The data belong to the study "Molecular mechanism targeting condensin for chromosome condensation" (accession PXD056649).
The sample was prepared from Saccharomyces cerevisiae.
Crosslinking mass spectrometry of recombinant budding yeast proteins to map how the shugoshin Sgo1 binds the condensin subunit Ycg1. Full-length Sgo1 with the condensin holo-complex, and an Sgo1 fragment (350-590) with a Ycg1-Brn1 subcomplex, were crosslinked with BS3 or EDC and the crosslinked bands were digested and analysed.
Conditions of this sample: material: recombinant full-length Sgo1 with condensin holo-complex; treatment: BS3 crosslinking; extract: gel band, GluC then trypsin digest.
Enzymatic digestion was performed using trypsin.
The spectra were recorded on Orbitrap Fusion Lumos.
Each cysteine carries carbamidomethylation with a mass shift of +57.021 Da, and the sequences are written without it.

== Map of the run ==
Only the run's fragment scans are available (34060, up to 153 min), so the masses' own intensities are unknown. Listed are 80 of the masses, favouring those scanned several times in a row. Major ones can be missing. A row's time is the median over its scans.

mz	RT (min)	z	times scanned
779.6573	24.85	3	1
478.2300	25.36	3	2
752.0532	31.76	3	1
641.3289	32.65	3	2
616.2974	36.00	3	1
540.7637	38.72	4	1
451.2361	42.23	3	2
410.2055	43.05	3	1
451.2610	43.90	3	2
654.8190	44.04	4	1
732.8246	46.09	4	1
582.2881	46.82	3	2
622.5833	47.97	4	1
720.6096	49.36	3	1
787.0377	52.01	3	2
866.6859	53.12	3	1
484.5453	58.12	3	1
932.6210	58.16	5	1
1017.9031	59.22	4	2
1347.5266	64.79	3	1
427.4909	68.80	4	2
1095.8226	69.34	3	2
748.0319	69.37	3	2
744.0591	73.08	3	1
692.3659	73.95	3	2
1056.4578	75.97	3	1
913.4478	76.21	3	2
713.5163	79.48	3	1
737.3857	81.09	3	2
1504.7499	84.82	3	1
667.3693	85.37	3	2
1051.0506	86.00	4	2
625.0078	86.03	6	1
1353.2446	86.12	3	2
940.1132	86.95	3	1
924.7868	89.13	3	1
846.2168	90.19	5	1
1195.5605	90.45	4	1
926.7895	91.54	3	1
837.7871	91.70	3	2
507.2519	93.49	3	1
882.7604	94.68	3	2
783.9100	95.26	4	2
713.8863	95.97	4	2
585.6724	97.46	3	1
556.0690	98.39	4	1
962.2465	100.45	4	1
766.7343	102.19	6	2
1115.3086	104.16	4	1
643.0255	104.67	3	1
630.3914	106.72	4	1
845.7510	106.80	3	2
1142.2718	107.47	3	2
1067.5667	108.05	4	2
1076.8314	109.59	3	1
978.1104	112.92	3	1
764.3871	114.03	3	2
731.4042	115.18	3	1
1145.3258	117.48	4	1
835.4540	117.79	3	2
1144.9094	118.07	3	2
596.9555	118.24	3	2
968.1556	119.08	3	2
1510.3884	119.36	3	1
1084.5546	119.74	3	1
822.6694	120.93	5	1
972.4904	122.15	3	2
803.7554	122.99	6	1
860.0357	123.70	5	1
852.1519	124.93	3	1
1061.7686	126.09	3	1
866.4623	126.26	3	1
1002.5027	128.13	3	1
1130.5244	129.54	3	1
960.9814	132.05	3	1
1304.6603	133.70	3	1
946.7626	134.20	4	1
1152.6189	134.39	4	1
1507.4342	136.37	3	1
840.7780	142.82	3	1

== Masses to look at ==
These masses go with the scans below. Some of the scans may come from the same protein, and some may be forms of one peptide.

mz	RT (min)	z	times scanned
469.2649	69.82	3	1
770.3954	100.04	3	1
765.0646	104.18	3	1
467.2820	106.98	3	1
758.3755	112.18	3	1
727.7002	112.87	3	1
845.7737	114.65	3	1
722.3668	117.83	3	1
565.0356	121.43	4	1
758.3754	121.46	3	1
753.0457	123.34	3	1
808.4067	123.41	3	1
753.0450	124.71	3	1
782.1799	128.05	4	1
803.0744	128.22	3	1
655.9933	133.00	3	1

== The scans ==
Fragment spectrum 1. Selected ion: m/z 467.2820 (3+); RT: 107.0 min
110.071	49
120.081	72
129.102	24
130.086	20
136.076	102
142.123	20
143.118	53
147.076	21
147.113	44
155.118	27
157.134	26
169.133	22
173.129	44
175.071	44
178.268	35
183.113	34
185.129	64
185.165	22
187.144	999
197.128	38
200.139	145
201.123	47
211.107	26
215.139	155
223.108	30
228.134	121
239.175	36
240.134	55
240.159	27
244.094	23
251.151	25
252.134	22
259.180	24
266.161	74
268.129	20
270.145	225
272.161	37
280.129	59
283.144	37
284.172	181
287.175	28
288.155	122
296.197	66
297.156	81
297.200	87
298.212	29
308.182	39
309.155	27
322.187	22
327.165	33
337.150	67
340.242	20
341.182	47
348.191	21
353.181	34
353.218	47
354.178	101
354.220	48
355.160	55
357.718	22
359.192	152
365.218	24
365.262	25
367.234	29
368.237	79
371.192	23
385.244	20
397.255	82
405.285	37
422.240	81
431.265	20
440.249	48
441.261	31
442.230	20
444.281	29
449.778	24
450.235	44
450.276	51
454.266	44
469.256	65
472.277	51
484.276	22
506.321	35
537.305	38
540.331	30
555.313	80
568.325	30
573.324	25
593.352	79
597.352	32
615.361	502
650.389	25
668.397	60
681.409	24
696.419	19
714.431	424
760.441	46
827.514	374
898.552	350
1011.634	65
Annotated peaks:
- 147.113: y1+
- 284.172: y2+
- 397.255: y3+
- 615.361: y5+
- 308.182: y5++
- 714.431: y6+
- 357.718: y6++
- 827.514: y7+
- 898.552: y8+
- 449.778: y8++
- 1011.634: y9+
- 506.321: y9++
- 593.352: y11++
- 215.139: b2+
- 573.324: b6+
- 129.102: y1-H2O+
- 130.086: y1-NH3+
- 266.161: y2-H2O+
- 441.261: y8-NH3++
- 197.128: b2-H2O+
- 371.192: b4-H2O+
- 484.276: b5-H2O+
- 555.313: b6-H2O+
- 668.397: b7-H2O+
- 187.144: a2+
- 147.076: int(SS-CO)
- 157.134: int(LA-CO)
- 173.129: int(LS-CO)
- 175.071: int(SS)
- 183.113: int(LS-H2O)
- 185.129: int(LA)
- 201.123: int(LS)
- 251.151: int(LH)
- 270.145: int(LSS-H2O)
- 272.161: int(SLA)
- 288.155: int(LSS)
- 298.212: int(LAL)
- 322.187: int(ALH)
- 359.192: int(SSLA)
- 385.244: int(SLAL)
- 431.265: int(ALVF)
- 469.256: int(FALH)
- 110.071: immonium H
- 120.081: immonium F
First choice: TLSSLALVFALHK
Confidence: 99%

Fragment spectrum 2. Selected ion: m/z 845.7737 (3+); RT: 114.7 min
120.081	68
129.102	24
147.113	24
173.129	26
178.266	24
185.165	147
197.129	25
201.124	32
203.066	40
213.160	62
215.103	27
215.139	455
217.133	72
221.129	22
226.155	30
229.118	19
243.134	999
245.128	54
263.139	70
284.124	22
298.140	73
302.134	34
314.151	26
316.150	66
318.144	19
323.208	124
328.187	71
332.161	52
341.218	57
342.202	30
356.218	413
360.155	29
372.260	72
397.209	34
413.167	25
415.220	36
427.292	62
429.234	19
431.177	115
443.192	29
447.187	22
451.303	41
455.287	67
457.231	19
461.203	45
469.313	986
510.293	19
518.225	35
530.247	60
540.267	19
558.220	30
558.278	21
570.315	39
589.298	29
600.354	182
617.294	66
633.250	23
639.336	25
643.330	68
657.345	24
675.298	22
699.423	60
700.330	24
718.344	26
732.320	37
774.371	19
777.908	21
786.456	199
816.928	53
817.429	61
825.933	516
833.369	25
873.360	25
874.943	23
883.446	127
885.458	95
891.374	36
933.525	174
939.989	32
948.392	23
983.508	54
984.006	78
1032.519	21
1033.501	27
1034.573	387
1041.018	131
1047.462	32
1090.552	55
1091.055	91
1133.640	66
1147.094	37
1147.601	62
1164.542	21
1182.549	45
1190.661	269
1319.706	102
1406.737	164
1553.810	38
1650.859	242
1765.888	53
Annotated peaks:
- 147.113: y1+
- 372.260: y3+
- 469.313: y4+
- 600.354: y5+
- 699.423: y6+
- 786.456: y7+
- 933.525: y8+
- 1034.573: y9+
- 1133.640: y10+
- 1190.661: y11+
- 1319.706: y12+
- 1406.737: y13+
- 1553.810: y14+
- 1650.859: y15+
- 825.933: y15++
- 1765.888: y16+
- 883.446: y16++
- 939.989: y17++
- 983.508: y18++
- 1041.018: y19++
- 1090.552: y20++
- 1147.094: y21++
- 243.134: b2+
- 356.218: b3+
- 455.287: b4+
- 570.315: b5+
- 657.345: b6+
- 885.458: b8+
- 129.102: y1-H2O+
- 451.303: y4-H2O+
- 816.928: y15-H2O++
- 639.336: b6-H2O+
- 215.139: a2+
- 427.292: a4+
- 173.129: int(SL-CO)
- 185.165: int(LV-CO)
- 201.124: int(SL)
- 203.066: int(DS)
- 213.160: int(LV)
- 215.103: int(VD)
- 217.133: int(PF-CO)
- 226.155: int(PK)
- 229.118: int(LD)
- 245.128: int(PF)
- 284.124: int(VDS-H2O)
- 298.140: int(DSL-H2O)
- 302.134: int(VDS)
- 314.151: int(PFS-H2O)
- 316.150: int(DSL)
- 323.208: int(PPK)
- 328.187: int(LVD)
- 332.161: int(PFS)
- 342.202: int(ELV)
- 360.155: int(DPF)
- 415.220: int(LVDS)
- 431.177: int(DSLD)
- 447.187: int(DPFS)
- 457.231: int(ELVD)
- 461.203: int(PFSE)
- 518.225: int(PFSEG)
- 617.294: int(PFSEGV)
- 120.081: immonium F
- 817.429: y15-H2O++ isotope
- 984.006: y18++ isotope
- 1091.055: y20++ isotope
- 1147.601: y21++ isotope
First choice: LELVDSLDPFSEGVTFSVMPPKK
Confidence: 99%

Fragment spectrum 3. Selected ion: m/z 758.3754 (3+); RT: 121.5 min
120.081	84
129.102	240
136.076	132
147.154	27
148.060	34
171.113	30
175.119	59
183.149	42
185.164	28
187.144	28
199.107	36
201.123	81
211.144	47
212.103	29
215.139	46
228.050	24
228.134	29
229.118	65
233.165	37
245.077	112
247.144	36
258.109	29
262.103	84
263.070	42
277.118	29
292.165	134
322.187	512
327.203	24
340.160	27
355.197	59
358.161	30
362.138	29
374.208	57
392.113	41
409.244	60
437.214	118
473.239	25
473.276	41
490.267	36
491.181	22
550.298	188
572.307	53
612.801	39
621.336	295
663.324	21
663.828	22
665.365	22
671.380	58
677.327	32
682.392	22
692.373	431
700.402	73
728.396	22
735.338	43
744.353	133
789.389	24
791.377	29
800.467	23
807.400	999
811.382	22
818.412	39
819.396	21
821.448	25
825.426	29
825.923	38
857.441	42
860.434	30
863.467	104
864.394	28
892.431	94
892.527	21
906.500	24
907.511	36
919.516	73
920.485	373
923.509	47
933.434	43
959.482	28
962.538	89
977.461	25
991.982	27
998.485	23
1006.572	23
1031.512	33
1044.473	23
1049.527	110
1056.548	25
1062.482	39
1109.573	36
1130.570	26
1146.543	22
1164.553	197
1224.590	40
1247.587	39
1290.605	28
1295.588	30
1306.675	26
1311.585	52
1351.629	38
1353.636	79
Annotated peaks:
- 175.119: y1+
- 322.187: y2+
- 437.214: y3+
- 550.298: y4+
- 621.336: y5+
- 692.373: y6+
- 807.400: y7+
- 920.485: y8+
- 1049.527: y9+
- 1164.553: y10+
- 1311.585: y11+
- 892.431: y15++
- 292.165: b2+
- 490.267: b4+
- 700.402: b6+
- 863.467: b7+
- 962.538: b8+
- 1109.573: b9+
- 1224.590: b10+
- 612.801: b10++
- 1353.636: b11+
- 677.327: b11++
- 791.377: b13++
- 789.389: y7-H2O+
- 1031.512: y9-H2O+
- 1146.543: y10-H2O+
- 1247.587: y11-CH4SO+
- 860.434: y15-CH4SO++
- 473.239: b4-NH3+
- 682.392: b6-H2O+
- 171.113: int(PT-CO)
- 183.149: int(PL-CO)
- 199.107: int(PT)
- 201.123: int(ID-CO)
- 211.144: int(PL)
- 229.118: int(ID)
- 245.077: int(DE)
- 258.109: int(DAA)
- 263.070: int(M[Oxidation]D)
- 327.203: int(KPT)
- 358.161: int(DEI)
- 362.138: int(VM[Oxidation]D)
- 374.208: int(PLY)
- 392.113: int(M[Oxidation]DE)
- 409.244: int(PTPL)
- 473.276: int(PLYV)
- 491.181: int(VM[Oxidation]DE)
- 572.307: int(PTPLY)
- 671.380: int(PTPLYV)
- 735.338: int(PLYVM[Oxidation]D)
- 120.081: immonium F
- 136.076: immonium Y
First choice: YKPTPLYVM[Oxidation]DEIDAALDFR
Confidence: 98%

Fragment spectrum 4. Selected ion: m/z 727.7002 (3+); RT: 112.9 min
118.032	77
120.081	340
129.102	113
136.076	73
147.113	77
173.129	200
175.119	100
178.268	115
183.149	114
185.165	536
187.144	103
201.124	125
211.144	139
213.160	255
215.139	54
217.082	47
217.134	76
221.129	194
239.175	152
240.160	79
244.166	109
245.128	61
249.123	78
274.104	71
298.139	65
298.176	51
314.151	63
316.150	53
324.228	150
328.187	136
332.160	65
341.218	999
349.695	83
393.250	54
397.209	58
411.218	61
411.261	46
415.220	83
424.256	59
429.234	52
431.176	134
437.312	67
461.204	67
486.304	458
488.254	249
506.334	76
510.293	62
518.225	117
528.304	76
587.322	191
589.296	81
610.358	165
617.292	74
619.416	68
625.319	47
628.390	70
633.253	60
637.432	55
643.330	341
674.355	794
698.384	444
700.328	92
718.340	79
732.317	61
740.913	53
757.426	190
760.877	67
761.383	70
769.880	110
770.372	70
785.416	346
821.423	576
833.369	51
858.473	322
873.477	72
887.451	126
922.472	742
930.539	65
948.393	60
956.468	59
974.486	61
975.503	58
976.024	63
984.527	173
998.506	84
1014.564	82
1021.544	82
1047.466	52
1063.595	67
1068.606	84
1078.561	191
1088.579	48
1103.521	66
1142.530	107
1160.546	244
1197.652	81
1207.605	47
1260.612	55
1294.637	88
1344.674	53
Annotated peaks:
- 147.113: y1+
- 244.166: y2+
- 341.218: y3+
- 488.254: y4+
- 587.322: y5+
- 674.355: y6+
- 821.423: y7+
- 411.218: y7++
- 922.472: y8+
- 1021.544: y9+
- 1078.561: y10+
- 1207.605: y11+
- 1294.637: y12+
- 769.880: y14++
- 213.160: b2+
- 328.187: b3+
- 415.220: b4+
- 528.304: b5+
- 643.330: b6+
- 887.451: b8+
- 974.486: b9+
- 1103.521: b10+
- 1160.546: b11+
- 129.102: y1-H2O+
- 424.256: y4-CH4SO+
- 610.358: y6-CH4SO+
- 757.426: y7-CH4SO+
- 858.473: y8-CH4SO+
- 1014.564: y10-CH4SO+
- 760.877: y14-H2O++
- 397.209: b4-H2O+
- 510.293: b5-H2O+
- 625.319: b6-H2O+
- 956.468: b9-H2O+
- 1142.530: b11-H2O+
- 185.165: a2+
- 173.129: int(SL-CO)
- 201.124: int(SL)
- 217.082: int(SE)
- 217.134: int(PF-CO)
- 221.129: int(TF-CO)
- 245.128: int(PF)
- 249.123: int(TF)
- 274.104: int(SEG)
- 298.139: int(DSL-H2O)
- 314.151: int(PFS-H2O)
- 316.150: int(DSL)
- 332.160: int(PFS)
- 431.176: int(DSLD)
- 461.204: int(PFSE)
- 518.225: int(PFSEG)
- 617.292: int(PFSEGV)
- 120.081: immonium F
- 761.383: y14-H2O++ isotope
First choice: LVDSLDPFSEGVTFSVM[Oxidation]PPK
Confidence: 99%

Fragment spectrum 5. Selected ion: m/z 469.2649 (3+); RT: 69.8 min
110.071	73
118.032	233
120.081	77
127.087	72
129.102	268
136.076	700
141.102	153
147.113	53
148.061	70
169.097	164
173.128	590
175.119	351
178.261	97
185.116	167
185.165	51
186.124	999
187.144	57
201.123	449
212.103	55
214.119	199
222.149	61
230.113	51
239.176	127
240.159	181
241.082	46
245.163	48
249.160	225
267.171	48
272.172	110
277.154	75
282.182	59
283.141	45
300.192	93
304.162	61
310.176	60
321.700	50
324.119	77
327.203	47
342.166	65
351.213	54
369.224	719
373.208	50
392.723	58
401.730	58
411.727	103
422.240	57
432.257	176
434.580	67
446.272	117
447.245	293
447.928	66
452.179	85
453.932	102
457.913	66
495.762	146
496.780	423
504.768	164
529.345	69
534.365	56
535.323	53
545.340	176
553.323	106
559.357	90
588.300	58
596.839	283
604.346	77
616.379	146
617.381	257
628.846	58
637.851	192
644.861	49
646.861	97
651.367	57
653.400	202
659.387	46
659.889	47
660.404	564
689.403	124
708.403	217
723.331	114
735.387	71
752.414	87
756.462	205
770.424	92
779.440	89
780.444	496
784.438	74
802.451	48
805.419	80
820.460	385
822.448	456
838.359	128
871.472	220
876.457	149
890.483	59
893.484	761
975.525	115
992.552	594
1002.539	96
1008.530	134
Annotated peaks:
- 175.119: y1+
- 304.162: y2+
- 432.257: y3+
- 545.340: y4+
- 708.403: y5+
- 822.448: y6+
- 411.727: y6++
- 893.484: y7+
- 447.245: y7++
- 992.552: y8+
- 496.780: y8++
- 553.323: y9++
- 596.839: y10++
- 214.119: b2+
- 805.419: y6-NH3+
- 876.457: y7-NH3+
- 975.525: y8-NH3+
- 283.141: b3-H2O+
- 186.124: a2+
- 282.182: int(VSI-H2O)
- 300.192: int(VSI)
- 136.076: immonium Y
First choice: NVSIVANYIKER
Confidence: 99%

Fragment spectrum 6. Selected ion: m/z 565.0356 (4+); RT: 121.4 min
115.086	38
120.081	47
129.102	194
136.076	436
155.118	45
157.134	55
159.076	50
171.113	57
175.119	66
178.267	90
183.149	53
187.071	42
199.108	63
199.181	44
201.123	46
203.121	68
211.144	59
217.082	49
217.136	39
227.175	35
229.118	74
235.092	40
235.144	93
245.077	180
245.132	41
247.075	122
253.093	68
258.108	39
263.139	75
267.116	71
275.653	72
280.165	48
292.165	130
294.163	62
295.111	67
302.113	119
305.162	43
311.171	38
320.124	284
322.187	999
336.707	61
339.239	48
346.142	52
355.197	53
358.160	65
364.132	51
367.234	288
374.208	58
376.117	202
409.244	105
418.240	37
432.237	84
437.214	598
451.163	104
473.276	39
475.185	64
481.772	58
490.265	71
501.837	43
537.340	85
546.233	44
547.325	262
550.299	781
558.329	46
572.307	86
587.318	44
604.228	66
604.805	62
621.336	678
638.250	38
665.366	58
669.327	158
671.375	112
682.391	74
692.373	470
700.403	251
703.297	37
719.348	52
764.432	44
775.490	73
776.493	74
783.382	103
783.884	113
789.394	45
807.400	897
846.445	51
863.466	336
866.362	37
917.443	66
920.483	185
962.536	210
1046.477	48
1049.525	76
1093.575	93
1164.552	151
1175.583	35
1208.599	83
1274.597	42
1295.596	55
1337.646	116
Compared with scan 3, the neutral mass is about 15.99 Da lighter. Recurring here: that scan's y3+, y4+, y5+, y6+, y7+, y8+, y9+ and y10+. Shifted by that mass, divided by the ion's charge: scan 3's b9+ to 1093.575, b10+ to 1208.599, b10++ to 604.805, b11+ to 1337.646, b11++ to 669.327.
Annotated peaks:
- 175.119: y1+
- 322.187: y2+
- 437.214: y3+
- 550.299: y4+
- 275.653: y4++
- 621.336: y5+
- 311.171: y5++
- 692.373: y6+
- 807.400: y7+
- 920.483: y8+
- 1049.525: y9+
- 1164.552: y10+
- 1295.596: y11+
- 292.165: b2+
- 490.265: b4+
- 587.318: b5+
- 294.163: b5++
- 700.403: b6+
- 863.466: b7+
- 432.237: b7++
- 962.536: b8+
- 481.772: b8++
- 1093.575: b9+
- 1208.599: b10+
- 604.805: b10++
- 1337.646: b11+
- 669.327: b11++
- 783.382: b13++
- 305.162: y2-NH3+
- 789.394: y7-H2O+
- 682.391: b6-H2O+
- 846.445: b7-NH3+
- 159.076: int(DA-CO)
- 171.113: int(PT-CO)
- 183.149: int(PL-CO)
- 187.071: int(DA)
- 199.108: int(PT)
- 201.123: int(ID-CO)
- 211.144: int(PL)
- 217.082: int(DE-CO)
- 229.118: int(ID)
- 235.144: int(YV-CO)
- 245.077: int(DE)
- 247.075: int(MD)
- 258.108: int(DAA)
- 263.139: int(YV)
- 346.142: int(VMD)
- 358.160: int(DEI)
- 374.208: int(PLY)
- 376.117: int(MDE)
- 409.244: int(PTPL)
- 473.276: int(PLYV)
- 475.185: int(VMDE)
- 572.307: int(PTPLY)
- 671.375: int(PTPLYV)
- 719.348: int(PLYVMD)
- 120.081: immonium F
- 136.076: immonium Y
- 783.884: b13++ isotope
First choice: YKPTPLYVMDEIDAALDFR
Confidence: 99%

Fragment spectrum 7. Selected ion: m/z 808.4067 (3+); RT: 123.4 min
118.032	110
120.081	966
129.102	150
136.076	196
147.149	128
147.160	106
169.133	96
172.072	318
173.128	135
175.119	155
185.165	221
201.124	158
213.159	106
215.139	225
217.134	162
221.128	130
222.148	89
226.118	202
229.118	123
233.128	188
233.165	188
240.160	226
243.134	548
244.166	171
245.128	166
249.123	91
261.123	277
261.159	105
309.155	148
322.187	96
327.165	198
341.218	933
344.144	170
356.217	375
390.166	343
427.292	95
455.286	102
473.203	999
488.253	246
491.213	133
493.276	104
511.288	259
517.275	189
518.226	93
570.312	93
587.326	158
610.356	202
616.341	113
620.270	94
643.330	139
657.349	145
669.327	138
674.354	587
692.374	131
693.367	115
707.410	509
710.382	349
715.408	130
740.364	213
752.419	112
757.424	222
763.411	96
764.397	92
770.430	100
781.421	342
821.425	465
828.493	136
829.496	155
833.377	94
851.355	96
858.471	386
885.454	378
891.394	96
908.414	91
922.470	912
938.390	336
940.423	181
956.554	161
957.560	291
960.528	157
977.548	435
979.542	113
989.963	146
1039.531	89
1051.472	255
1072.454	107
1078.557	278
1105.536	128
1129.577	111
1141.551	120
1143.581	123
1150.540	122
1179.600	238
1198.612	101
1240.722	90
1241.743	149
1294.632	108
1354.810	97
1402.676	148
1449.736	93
Relative to scan 4, the neutral mass is about 242.12 Da heavier. Recurring here: that scan's y3+, y4+, y5+, y6+, y7+, y8+, y10+ and y12+. Shifted by that mass: that scan's b2+ to 455.286 (b4+ here), b3+ to 570.312 (b5+ here), b4+ to 657.349 (b6+ here), b5+ to 770.430 (b7+ here), b6+ to 885.454 (b8+ here).
Annotated peaks:
- 244.166: y2+
- 341.218: y3+
- 488.253: y4+
- 587.326: y5+
- 674.354: y6+
- 821.425: y7+
- 922.470: y8+
- 1078.557: y10+
- 1294.632: y12+
- 243.134: b2+
- 356.217: b3+
- 455.286: b4+
- 570.312: b5+
- 657.349: b6+
- 770.430: b7+
- 885.454: b8+
- 1129.577: b10+
- 1402.676: b13+
- 129.102: y1-H2O+
- 610.356: y6-CH4SO+
- 757.424: y7-CH4SO+
- 858.471: y8-CH4SO+
- 752.419: b7-H2O+
- 215.139: a2+
- 427.292: a4+
- 518.226: int(PFSEG)
- 120.081: immonium F
First choice: LELVDSLDPFSEGVTFSVM[Oxidation]PPK
Confidence: 99%

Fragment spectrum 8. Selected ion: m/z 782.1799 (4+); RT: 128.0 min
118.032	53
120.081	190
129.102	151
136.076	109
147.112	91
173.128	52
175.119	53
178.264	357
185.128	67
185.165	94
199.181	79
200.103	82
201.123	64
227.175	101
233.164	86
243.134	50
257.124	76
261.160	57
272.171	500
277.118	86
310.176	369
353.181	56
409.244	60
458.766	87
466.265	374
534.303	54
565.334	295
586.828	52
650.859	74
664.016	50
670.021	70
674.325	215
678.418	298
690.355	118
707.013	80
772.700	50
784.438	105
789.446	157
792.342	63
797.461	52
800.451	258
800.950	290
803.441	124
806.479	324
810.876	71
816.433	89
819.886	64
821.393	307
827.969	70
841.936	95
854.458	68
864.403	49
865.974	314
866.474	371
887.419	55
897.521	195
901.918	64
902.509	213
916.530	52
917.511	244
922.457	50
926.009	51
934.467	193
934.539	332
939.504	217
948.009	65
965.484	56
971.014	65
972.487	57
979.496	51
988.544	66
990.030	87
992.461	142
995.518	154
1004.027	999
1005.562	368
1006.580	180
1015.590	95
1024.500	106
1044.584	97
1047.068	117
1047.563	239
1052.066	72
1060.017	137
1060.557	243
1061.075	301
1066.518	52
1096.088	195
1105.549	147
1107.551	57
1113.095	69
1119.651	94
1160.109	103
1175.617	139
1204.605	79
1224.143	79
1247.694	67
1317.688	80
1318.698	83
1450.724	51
Annotated peaks:
- 147.112: y1+
- 310.176: y2+
- 409.244: y3+
- 466.265: y4+
- 565.334: y5+
- 678.418: y6+
- 806.479: y7+
- 934.539: y8+
- 1247.694: y11+
- 690.355: b6+
- 803.441: b7+
- 902.509: b8+
- 1015.590: b9+
- 800.451: b14++
- 865.974: b15++
- 939.504: b16++
- 1004.027: b17++
- 1096.088: b19++
- 1160.109: b20++
- 1224.143: b21++
- 816.433: b21+++
- 129.102: y1-H2O+
- 789.446: y7-NH3+
- 917.511: y8-NH3+
- 988.544: y9-NH3+
- 995.518: b17-NH3++
- 173.128: int(IS-CO)
- 185.128: int(LA)
- 200.103: int(AQ)
- 201.123: int(IS)
- 233.164: int(FI-CO)
- 243.134: int(EL)
- 257.124: int(QQ)
- 261.160: int(FI)
- 277.118: int(FE)
- 120.081: immonium F
- 136.076: immonium Y
- 800.950: b14++ isotope
- 866.474: b15++ isotope
First choice: TKNAQFIVISLRNNMFELAQQLVGVYK at M+1
Confidence: 99%

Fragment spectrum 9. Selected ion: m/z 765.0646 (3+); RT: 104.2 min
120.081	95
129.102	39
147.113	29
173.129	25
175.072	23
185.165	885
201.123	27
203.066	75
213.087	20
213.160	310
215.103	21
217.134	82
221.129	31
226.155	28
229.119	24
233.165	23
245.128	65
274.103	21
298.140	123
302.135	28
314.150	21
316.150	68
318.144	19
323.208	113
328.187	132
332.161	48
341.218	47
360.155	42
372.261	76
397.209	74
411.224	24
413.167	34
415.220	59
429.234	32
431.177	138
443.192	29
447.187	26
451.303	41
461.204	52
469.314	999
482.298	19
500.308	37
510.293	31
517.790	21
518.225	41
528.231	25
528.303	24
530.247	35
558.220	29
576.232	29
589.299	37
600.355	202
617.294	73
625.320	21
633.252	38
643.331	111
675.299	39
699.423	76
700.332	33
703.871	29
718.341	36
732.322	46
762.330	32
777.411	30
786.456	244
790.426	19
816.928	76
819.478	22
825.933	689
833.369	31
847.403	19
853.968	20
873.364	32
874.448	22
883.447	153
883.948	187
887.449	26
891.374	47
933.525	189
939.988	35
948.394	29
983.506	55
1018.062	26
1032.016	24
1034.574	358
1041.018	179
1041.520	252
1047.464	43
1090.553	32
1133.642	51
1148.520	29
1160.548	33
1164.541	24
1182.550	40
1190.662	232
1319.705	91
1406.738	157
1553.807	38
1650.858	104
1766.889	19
Relative to scan 2, the neutral mass is about 242.13 Da lighter. Shared peaks include that scan's y14+, y15+, y15++, y16++, y17++, y18++, y19++ and y20++. Shifted by that mass: that scan's b4+ to 213.160 (b2+ here), b5+ to 328.187 (b3+ here), b6+ to 415.220 (b4+ here), b8+ to 643.331 (b6+ here).
Annotated peaks:
- 147.113: y1+
- 372.261: y3+
- 469.314: y4+
- 600.355: y5+
- 699.423: y6+
- 786.456: y7+
- 933.525: y8+
- 1034.574: y9+
- 517.790: y9++
- 1133.642: y10+
- 1190.662: y11+
- 1319.705: y12+
- 1406.738: y13+
- 703.871: y13++
- 1553.807: y14+
- 777.411: y14++
- 1650.858: y15+
- 825.933: y15++
- 883.447: y16++
- 939.988: y17++
- 983.506: y18++
- 1041.018: y19++
- 1090.553: y20++
- 213.160: b2+
- 328.187: b3+
- 415.220: b4+
- 528.303: b5+
- 643.331: b6+
- 887.449: b8+
- 1160.548: b11+
- 129.102: y1-H2O+
- 451.303: y4-H2O+
- 816.928: y15-H2O++
- 874.448: y16-H2O++
- 1032.016: y19-H2O++
- 397.209: b4-H2O+
- 510.293: b5-H2O+
- 625.320: b6-H2O+
- 185.165: a2+
- 500.308: a5+
- 173.129: int(SL-CO)
- 175.072: int(DS-CO)
- 201.123: int(SL)
- 203.066: int(DS)
- 213.087: int(DP)
- 215.103: int(VD)
- 217.134: int(PF-CO)
- 226.155: int(PK)
- 229.119: int(LD)
- 245.128: int(PF)
- 274.103: int(SEG)
- 298.140: int(DSL-H2O)
- 302.135: int(VDS)
- 314.150: int(PFS-H2O)
- 316.150: int(DSL)
- 323.208: int(PPK)
- 332.161: int(PFS)
- 360.155: int(DPF)
- 431.177: int(DSLD)
- 447.187: int(DPFS)
- 461.204: int(PFSE)
- 518.225: int(PFSEG)
- 617.294: int(PFSEGV)
- 120.081: immonium F
- 883.948: y16++ isotope
- 1041.520: y19++ isotope
First choice: LVDSLDPFSEGVTFSVMPPKK
Confidence: 99%

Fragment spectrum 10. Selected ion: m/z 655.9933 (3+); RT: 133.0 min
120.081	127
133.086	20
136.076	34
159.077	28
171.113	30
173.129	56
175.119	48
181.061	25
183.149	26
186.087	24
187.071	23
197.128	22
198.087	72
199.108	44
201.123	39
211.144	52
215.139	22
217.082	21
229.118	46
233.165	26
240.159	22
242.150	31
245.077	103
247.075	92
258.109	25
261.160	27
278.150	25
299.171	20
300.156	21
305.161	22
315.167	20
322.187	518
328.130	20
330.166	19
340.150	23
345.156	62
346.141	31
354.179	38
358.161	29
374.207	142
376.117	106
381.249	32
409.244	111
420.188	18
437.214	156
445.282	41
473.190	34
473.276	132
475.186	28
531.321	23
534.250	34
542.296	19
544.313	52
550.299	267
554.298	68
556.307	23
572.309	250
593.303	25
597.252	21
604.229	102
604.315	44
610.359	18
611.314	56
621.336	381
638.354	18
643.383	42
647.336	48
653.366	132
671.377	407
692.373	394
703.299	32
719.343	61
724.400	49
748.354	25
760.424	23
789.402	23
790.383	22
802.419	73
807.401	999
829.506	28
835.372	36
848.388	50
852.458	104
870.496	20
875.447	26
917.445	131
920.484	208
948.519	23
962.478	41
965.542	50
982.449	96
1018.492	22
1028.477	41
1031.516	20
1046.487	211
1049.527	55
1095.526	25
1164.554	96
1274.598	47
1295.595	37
Compared with scan 6, this peptide measures about 291.16 Da lighter. The peaks in common include scan 6's y4+, y5+, y6+, y7+, y8+, y9+, y10+ and y11+. Moved by the same mass: that scan's b4+ to 199.108 (b2+ here), b6+ to 409.244 (b4+ here), b7+ to 572.309 (b5+ here), b8+ to 671.377 (b6+ here), b9+ to 802.419 (b7+ here).
Annotated peaks:
- 175.119: y1+
- 322.187: y2+
- 437.214: y3+
- 550.299: y4+
- 621.336: y5+
- 692.373: y6+
- 807.401: y7+
- 920.484: y8+
- 1049.527: y9+
- 1164.554: y10+
- 1295.595: y11+
- 199.108: b2+
- 409.244: b4+
- 572.309: b5+
- 671.377: b6+
- 802.419: b7+
- 917.445: b8+
- 1046.487: b9+
- 1274.598: b11+
- 305.161: y2-NH3+
- 420.188: y3-NH3+
- 604.315: y5-NH3+
- 1031.516: y9-H2O+
- 278.150: b3-H2O+
- 554.298: b5-H2O+
- 653.366: b6-H2O+
- 1028.477: b9-H2O+
- 171.113: a2+
- 381.249: a4+
- 544.313: a5+
- 643.383: a6+
- 1018.492: a9+
- 159.077: int(DA-CO)
- 183.149: int(PL-CO)
- 187.071: int(DA)
- 201.123: int(ID-CO)
- 211.144: int(PL)
- 217.082: int(DE-CO)
- 229.118: int(ID)
- 245.077: int(DE)
- 247.075: int(MD)
- 258.109: int(DAA)
- 300.156: int(IDA)
- 340.150: int(DEI-H2O)
- 346.141: int(VMD)
- 358.161: int(DEI)
- 374.207: int(PLY)
- 376.117: int(MDE)
- 473.190: int(DEID)
- 473.276: int(PLYV)
- 475.186: int(VMDE)
- 719.343: int(PLYVMD)
- 120.081: immonium F
- 136.076: immonium Y
First choice: PTPLYVMDEIDAALDFR
Confidence: 99%

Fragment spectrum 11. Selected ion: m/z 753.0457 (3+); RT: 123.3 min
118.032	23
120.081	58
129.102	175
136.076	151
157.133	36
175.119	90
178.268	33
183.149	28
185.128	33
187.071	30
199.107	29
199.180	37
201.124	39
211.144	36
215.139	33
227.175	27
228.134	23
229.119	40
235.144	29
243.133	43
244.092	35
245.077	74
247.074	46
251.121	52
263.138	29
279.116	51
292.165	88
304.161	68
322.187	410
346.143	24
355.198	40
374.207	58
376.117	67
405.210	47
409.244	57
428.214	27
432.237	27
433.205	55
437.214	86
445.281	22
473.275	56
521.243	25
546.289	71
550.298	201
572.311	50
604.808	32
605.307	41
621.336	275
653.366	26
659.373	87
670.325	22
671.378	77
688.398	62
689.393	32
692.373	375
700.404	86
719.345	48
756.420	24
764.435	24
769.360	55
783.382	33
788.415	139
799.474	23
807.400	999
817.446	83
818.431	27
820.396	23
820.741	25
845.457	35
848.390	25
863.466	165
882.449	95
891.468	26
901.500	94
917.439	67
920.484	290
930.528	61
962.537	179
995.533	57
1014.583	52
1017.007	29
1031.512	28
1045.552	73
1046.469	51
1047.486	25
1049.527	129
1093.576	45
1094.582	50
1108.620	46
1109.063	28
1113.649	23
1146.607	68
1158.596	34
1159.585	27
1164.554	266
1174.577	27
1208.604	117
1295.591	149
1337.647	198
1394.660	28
The same neutral mass as scan 6, at another charge, but 2 min later. Shared peaks include scan 6's y4+, y5+, y6+, y7+, y8+, y9+, y10+ and y11+.
Annotated peaks:
- 175.119: y1+
- 322.187: y2+
- 437.214: y3+
- 550.298: y4+
- 621.336: y5+
- 692.373: y6+
- 807.400: y7+
- 920.484: y8+
- 1049.527: y9+
- 1164.554: y10+
- 1295.591: y11+
- 1394.660: y12+
- 292.165: b2+
- 700.404: b6+
- 863.466: b7+
- 432.237: b7++
- 962.537: b8+
- 1093.576: b9+
- 1208.604: b10+
- 604.808: b10++
- 1337.647: b11+
- 783.382: b13++
- 1031.512: y9-H2O+
- 845.457: b7-H2O+
- 157.133: int(AL-CO)
- 183.149: int(PL-CO)
- 185.128: int(AL)
- 187.071: int(DA)
- 199.107: int(PT)
- 201.124: int(ID-CO)
- 211.144: int(PL)
- 215.139: int(EI-CO)
- 229.119: int(ID)
- 235.144: int(YV-CO)
- 243.133: int(EI)
- 245.077: int(DE)
- 247.074: int(MD)
- 263.138: int(YV)
- 346.143: int(VMD)
- 374.207: int(PLY)
- 376.117: int(MDE)
- 409.244: int(PTPL)
- 473.275: int(PLYV)
- 572.311: int(PTPLY)
- 671.378: int(PTPLYV)
- 719.345: int(PLYVMD)
- 120.081: immonium F
- 136.076: immonium Y
- 605.307: b10++ isotope
- 1094.582: b9+ isotope
First choice: YKPTPLYVMDEIDAALDFR
Confidence: 98%

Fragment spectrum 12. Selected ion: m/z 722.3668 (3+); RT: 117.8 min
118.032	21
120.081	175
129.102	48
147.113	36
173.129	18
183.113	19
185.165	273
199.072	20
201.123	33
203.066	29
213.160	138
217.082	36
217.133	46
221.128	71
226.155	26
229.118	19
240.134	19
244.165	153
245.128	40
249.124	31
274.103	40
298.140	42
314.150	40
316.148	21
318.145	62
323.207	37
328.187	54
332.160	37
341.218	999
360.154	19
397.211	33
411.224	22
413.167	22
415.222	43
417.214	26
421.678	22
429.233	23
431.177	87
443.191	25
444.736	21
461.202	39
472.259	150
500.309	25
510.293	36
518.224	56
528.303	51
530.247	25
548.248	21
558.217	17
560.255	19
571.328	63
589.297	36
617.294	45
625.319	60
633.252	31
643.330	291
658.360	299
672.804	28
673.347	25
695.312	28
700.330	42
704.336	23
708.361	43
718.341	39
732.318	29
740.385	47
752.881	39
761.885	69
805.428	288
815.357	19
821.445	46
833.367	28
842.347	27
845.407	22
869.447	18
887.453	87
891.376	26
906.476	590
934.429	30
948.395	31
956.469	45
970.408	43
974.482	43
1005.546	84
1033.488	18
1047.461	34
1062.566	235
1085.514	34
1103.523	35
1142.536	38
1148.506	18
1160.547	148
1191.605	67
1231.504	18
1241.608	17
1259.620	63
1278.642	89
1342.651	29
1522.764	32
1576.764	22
Relative to scan 4, the neutral mass is about 16.00 Da lighter. The peaks in common include scan 4's b6+, b8+, b9+, b10+, b11+, y1+, y2+ and y3+. Moved by the same mass: scan 4's y4+ to 472.259, y5+ to 571.328, y6+ to 658.360, y7+ to 805.428, y8+ to 906.476.
Annotated peaks:
- 147.113: y1+
- 244.165: y2+
- 341.218: y3+
- 472.259: y4+
- 571.328: y5+
- 658.360: y6+
- 805.428: y7+
- 906.476: y8+
- 1005.546: y9+
- 1062.566: y10+
- 1191.605: y11+
- 1278.642: y12+
- 1522.764: y14+
- 761.885: y14++
- 213.160: b2+
- 328.187: b3+
- 415.222: b4+
- 528.303: b5+
- 643.330: b6+
- 740.385: b7+
- 887.453: b8+
- 974.482: b9+
- 1103.523: b10+
- 1160.547: b11+
- 1259.620: b12+
- 129.102: y1-H2O+
- 226.155: y2-H2O+
- 323.207: y3-H2O+
- 444.736: y8-H2O++
- 752.881: y14-H2O++
- 397.211: b4-H2O+
- 510.293: b5-H2O+
- 625.319: b6-H2O+
- 869.447: b8-H2O+
- 956.469: b9-H2O+
- 1085.514: b10-H2O+
- 1142.536: b11-H2O+
- 1241.608: b12-H2O+
- 1342.651: b13-H2O+
- 1576.764: b15-H2O+
- 185.165: a2+
- 500.309: a5+
- 173.129: int(SL-CO)
- 183.113: int(SL-H2O)
- 199.072: int(SE-H2O)
- 201.123: int(SL)
- 203.066: int(DS)
- 217.082: int(SE)
- 217.133: int(PF-CO)
- 221.128: int(TF-CO)
- 229.118: int(LD)
- 245.128: int(PF)
- 249.124: int(TF)
- 274.103: int(SEG)
- 298.140: int(DSL-H2O)
- 314.150: int(PFS-H2O)
- 316.148: int(DSL)
- 332.160: int(PFS)
- 360.154: int(DPF)
- 431.177: int(DSLD)
- 461.202: int(PFSE)
- 518.224: int(PFSEG)
- 617.294: int(PFSEGV)
- 120.081: immonium F
First choice: LVDSLDPFSEGVTFSVMPPK
Confidence: 99%

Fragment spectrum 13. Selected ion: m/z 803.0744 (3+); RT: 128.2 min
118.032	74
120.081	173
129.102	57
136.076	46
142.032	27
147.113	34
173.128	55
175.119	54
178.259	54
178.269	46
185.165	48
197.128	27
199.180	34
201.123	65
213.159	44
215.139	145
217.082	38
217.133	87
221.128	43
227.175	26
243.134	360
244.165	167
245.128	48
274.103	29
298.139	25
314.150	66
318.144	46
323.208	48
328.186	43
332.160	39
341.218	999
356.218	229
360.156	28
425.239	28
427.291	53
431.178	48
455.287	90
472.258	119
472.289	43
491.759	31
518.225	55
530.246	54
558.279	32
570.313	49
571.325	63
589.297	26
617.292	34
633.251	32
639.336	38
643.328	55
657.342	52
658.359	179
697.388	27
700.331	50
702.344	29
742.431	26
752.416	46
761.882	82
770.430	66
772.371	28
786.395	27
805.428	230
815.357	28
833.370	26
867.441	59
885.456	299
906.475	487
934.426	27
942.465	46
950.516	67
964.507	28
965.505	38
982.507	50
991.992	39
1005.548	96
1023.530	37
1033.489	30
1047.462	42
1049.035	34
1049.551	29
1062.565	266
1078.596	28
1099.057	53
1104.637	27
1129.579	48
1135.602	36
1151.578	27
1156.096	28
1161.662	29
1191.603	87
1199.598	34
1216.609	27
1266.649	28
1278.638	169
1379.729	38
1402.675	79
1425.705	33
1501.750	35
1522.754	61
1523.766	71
Compared with scan 7, the neutral mass is about 16.00 Da lighter. The peaks in common include scan 7's b5+, b6+, b7+, b8+, b10+, b13+, y2+ and y3+. Moved by the same mass: scan 7's y4+ to 472.258, y5+ to 571.325, y6+ to 658.359, y7+ to 805.428, y8+ to 906.475.
Annotated peaks:
- 147.113: y1+
- 244.165: y2+
- 341.218: y3+
- 472.258: y4+
- 571.325: y5+
- 658.359: y6+
- 805.428: y7+
- 906.475: y8+
- 1005.548: y9+
- 1062.565: y10+
- 1191.603: y11+
- 1278.638: y12+
- 1425.705: y13+
- 1522.754: y14+
- 761.882: y14++
- 243.134: b2+
- 356.218: b3+
- 455.287: b4+
- 570.313: b5+
- 657.342: b6+
- 770.430: b7+
- 885.456: b8+
- 982.507: b9+
- 1129.579: b10+
- 1216.609: b11+
- 1402.675: b13+
- 1501.750: b14+
- 129.102: y1-H2O+
- 323.208: y3-H2O+
- 639.336: b6-H2O+
- 752.416: b7-H2O+
- 867.441: b8-H2O+
- 215.139: a2+
- 427.291: a4+
- 742.431: a7+
- 173.128: int(SL-CO)
- 185.165: int(LV-CO)
- 201.123: int(SL)
- 213.159: int(LV)
- 217.082: int(SE)
- 217.133: int(PF-CO)
- 245.128: int(PF)
- 274.103: int(SEG)
- 314.150: int(PFS-H2O)
- 328.186: int(LVD)
- 332.160: int(PFS)
- 360.156: int(DPF)
- 431.178: int(DSLD)
- 518.225: int(PFSEG)
- 617.292: int(PFSEGV)
- 120.081: immonium F
- 1523.766: y14+ isotope
First choice: LELVDSLDPFSEGVTFSVMPPK
Confidence: 99%

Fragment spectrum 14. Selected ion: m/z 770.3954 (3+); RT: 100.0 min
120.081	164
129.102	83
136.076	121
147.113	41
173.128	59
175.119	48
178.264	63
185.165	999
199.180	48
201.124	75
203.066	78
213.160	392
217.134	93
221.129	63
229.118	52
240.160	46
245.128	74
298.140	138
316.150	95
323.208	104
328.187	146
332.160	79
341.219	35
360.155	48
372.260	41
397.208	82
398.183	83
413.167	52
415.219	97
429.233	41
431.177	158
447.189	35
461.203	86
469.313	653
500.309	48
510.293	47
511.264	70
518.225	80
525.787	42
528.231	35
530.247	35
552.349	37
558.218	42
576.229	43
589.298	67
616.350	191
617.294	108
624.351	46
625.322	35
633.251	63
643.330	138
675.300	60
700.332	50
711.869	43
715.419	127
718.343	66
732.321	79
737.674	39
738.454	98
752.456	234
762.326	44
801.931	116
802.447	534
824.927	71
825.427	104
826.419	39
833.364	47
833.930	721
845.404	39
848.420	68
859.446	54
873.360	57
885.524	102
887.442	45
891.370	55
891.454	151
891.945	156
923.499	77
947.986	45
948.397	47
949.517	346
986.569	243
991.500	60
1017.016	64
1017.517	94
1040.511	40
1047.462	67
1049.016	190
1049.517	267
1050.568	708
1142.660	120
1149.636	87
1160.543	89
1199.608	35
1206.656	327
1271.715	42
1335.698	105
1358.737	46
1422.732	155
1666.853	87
Against scan 9, the neutral mass is about 15.99 Da heavier. The peaks in common include that scan's b2+, b3+, b4+, b6+, b11+, y1+, y3+ and y4+. Shifted by that mass: scan 9's y5+ to 616.350, y6+ to 715.419, y7+ to 802.447, y8+ to 949.517, y9+ to 1050.568.
Annotated peaks:
- 147.113: y1+
- 372.260: y3+
- 469.313: y4+
- 616.350: y5+
- 715.419: y6+
- 802.447: y7+
- 949.517: y8+
- 1050.568: y9+
- 525.787: y9++
- 1149.636: y10+
- 1206.656: y11+
- 1335.698: y12+
- 1422.732: y13+
- 711.869: y13++
- 1666.853: y15+
- 833.930: y15++
- 947.986: y17++
- 991.500: y18++
- 1049.016: y19++
- 213.160: b2+
- 328.187: b3+
- 415.219: b4+
- 643.330: b6+
- 1160.543: b11+
- 129.102: y1-H2O+
- 552.349: y5-CH4SO+
- 738.454: y7-CH4SO+
- 885.524: y8-CH4SO+
- 986.569: y9-CH4SO+
- 1142.660: y11-CH4SO+
- 1358.737: y13-CH4SO+
- 801.931: y15-CH4SO++
- 824.927: y15-H2O++
- 1017.016: y19-CH4SO++
- 1040.511: y19-NH3++
- 397.208: b4-H2O+
- 510.293: b5-H2O+
- 625.322: b6-H2O+
- 185.165: a2+
- 173.128: int(SL-CO)
- 201.124: int(SL)
- 203.066: int(DS)
- 217.134: int(PF-CO)
- 229.118: int(LD)
- 245.128: int(PF)
- 298.140: int(DSL-H2O)
- 316.150: int(DSL)
- 323.208: int(PPK)
- 332.160: int(PFS)
- 360.155: int(DPF)
- 431.177: int(DSLD)
- 447.189: int(DPFS)
- 461.203: int(PFSE)
- 518.225: int(PFSEG)
- 617.294: int(PFSEGV)
- 120.081: immonium F
- 825.427: y15-H2O++ isotope
- 1017.517: y19-CH4SO++ isotope
- 1049.517: y19++ isotope
First choice: LVDSLDPFSEGVTFSVM[Oxidation]PPKK
Confidence: 99%

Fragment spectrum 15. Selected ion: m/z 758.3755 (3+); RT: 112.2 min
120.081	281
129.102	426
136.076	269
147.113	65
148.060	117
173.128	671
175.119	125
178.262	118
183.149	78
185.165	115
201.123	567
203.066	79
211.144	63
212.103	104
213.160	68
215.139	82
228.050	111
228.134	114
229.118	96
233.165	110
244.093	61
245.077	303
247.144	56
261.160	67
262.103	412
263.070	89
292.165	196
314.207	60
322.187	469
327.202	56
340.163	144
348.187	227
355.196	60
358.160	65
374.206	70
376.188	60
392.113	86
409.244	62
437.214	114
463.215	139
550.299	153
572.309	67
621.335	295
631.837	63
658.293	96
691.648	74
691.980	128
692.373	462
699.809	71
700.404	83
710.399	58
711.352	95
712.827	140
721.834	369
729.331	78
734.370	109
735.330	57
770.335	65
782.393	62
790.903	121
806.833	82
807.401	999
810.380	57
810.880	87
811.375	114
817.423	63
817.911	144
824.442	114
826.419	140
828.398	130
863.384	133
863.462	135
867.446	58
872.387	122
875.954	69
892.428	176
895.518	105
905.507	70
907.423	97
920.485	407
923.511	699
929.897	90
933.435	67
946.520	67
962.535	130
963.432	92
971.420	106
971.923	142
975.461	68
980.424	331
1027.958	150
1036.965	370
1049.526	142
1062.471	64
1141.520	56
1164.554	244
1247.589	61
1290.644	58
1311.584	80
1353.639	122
Same precursor as scan 3, but 9 min earlier. The peaks in common include scan 3's y5+, y6+, y7+, y8+, y9+, y10+, y11+ and y15++.
Annotated peaks:
- 175.119: y1+
- 322.187: y2+
- 437.214: y3+
- 550.299: y4+
- 621.335: y5+
- 692.373: y6+
- 807.401: y7+
- 920.485: y8+
- 1049.526: y9+
- 1164.554: y10+
- 1311.584: y11+
- 892.428: y15++
- 292.165: b2+
- 700.404: b6+
- 863.462: b7+
- 962.535: b8+
- 1353.639: b11+
- 1247.589: y11-CH4SO+
- 327.202: int(KPT)
- 358.160: int(DEI)
- 374.206: int(PLY)
- 376.188: int(LDF)
- 392.113: int(M[Oxidation]DE)
- 409.244: int(PTPL)
- 572.309: int(PTPLY)
- 120.081: immonium F
- 136.076: immonium Y
First choice: YKPTPLYVM[Oxidation]DEIDAALDFR
Confidence: 99%

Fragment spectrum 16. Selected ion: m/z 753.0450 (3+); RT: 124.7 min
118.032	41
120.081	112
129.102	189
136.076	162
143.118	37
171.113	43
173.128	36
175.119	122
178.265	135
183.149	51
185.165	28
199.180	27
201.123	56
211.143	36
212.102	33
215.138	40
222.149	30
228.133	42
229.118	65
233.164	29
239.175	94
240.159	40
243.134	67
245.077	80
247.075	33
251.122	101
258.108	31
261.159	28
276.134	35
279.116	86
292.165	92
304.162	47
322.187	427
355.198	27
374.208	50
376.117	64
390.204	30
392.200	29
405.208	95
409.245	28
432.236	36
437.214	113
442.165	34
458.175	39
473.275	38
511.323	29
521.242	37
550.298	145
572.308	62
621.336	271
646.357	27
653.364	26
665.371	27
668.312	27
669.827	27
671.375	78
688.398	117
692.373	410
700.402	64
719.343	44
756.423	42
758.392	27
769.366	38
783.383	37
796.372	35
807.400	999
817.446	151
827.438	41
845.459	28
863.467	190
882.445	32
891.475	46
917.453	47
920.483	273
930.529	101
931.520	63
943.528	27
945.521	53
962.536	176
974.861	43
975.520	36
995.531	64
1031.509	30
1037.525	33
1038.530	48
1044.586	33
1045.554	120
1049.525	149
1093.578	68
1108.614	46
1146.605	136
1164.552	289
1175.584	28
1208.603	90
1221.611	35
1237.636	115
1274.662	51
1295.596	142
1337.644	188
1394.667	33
The same neutral mass as scan 6, in a different charge state, but 3 min later. The peaks in common include that scan's y4+, y5+, y6+, y7+, y8+, y9+, y10+ and y11+.
Annotated peaks:
- 175.119: y1+
- 322.187: y2+
- 437.214: y3+
- 550.298: y4+
- 621.336: y5+
- 692.373: y6+
- 807.400: y7+
- 920.483: y8+
- 1049.525: y9+
- 1164.552: y10+
- 1295.596: y11+
- 1394.667: y12+
- 292.165: b2+
- 700.402: b6+
- 863.467: b7+
- 432.236: b7++
- 962.536: b8+
- 1093.578: b9+
- 1208.603: b10+
- 1337.644: b11+
- 783.383: b13++
- 1031.509: y9-H2O+
- 1038.530: y18-H2O++
- 845.459: b7-H2O+
- 183.149: int(PL-CO)
- 201.123: int(ID-CO)
- 211.143: int(PL)
- 215.138: int(EI-CO)
- 229.118: int(ID)
- 243.134: int(EI)
- 245.077: int(DE)
- 247.075: int(MD)
- 258.108: int(DAA)
- 374.208: int(PLY)
- 376.117: int(MDE)
- 409.245: int(PTPL)
- 473.275: int(PLYV)
- 572.308: int(PTPLY)
- 671.375: int(PTPLYV)
- 719.343: int(PLYVMD)
- 120.081: immonium F
- 136.076: immonium Y
First choice: YKPTPLYVMDEIDAALDFR
Confidence: 98%

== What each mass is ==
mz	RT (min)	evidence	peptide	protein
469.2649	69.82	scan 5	NVSIVANYIKER	SMC4
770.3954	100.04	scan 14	LVDSLDPFSEGVTFSVM[Oxidation]PPKK	SMC4
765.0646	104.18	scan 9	LVDSLDPFSEGVTFSVMPPKK	SMC4
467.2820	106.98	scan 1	TLSSLALVFALHK	SMC4
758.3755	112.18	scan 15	YKPTPLYVM[Oxidation]DEIDAALDFR	SMC4
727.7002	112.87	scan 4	LVDSLDPFSEGVTFSVM[Oxidation]PPK	SMC4
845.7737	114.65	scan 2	LELVDSLDPFSEGVTFSVMPPKK	SMC4
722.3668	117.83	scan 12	LVDSLDPFSEGVTFSVMPPK	SMC4
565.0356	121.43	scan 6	YKPTPLYVMDEIDAALDFR	SMC4
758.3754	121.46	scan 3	YKPTPLYVM[Oxidation]DEIDAALDFR	SMC4
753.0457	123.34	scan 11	YKPTPLYVMDEIDAALDFR	SMC4
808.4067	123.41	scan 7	LELVDSLDPFSEGVTFSVM[Oxidation]PPK	SMC4
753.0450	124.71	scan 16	YKPTPLYVMDEIDAALDFR	SMC4
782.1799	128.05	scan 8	TKNAQFIVISLRNNMFELAQQLVGVYK at M+1	SMC4
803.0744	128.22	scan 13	LELVDSLDPFSEGVTFSVMPPK	SMC4
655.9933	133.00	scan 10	PTPLYVMDEIDAALDFR	SMC4

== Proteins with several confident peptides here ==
- Scans 1, 2, 3, 4, 5, 6, 7, 8, 9, 10, 11, 12, 13, 14, 15 and 16: 9 peptides of Structural maintenance of chromosomes protein 4 (SMC4, Q12267). These scans cover residues 1293-1315 and 1329-1399 of its 1418 residues.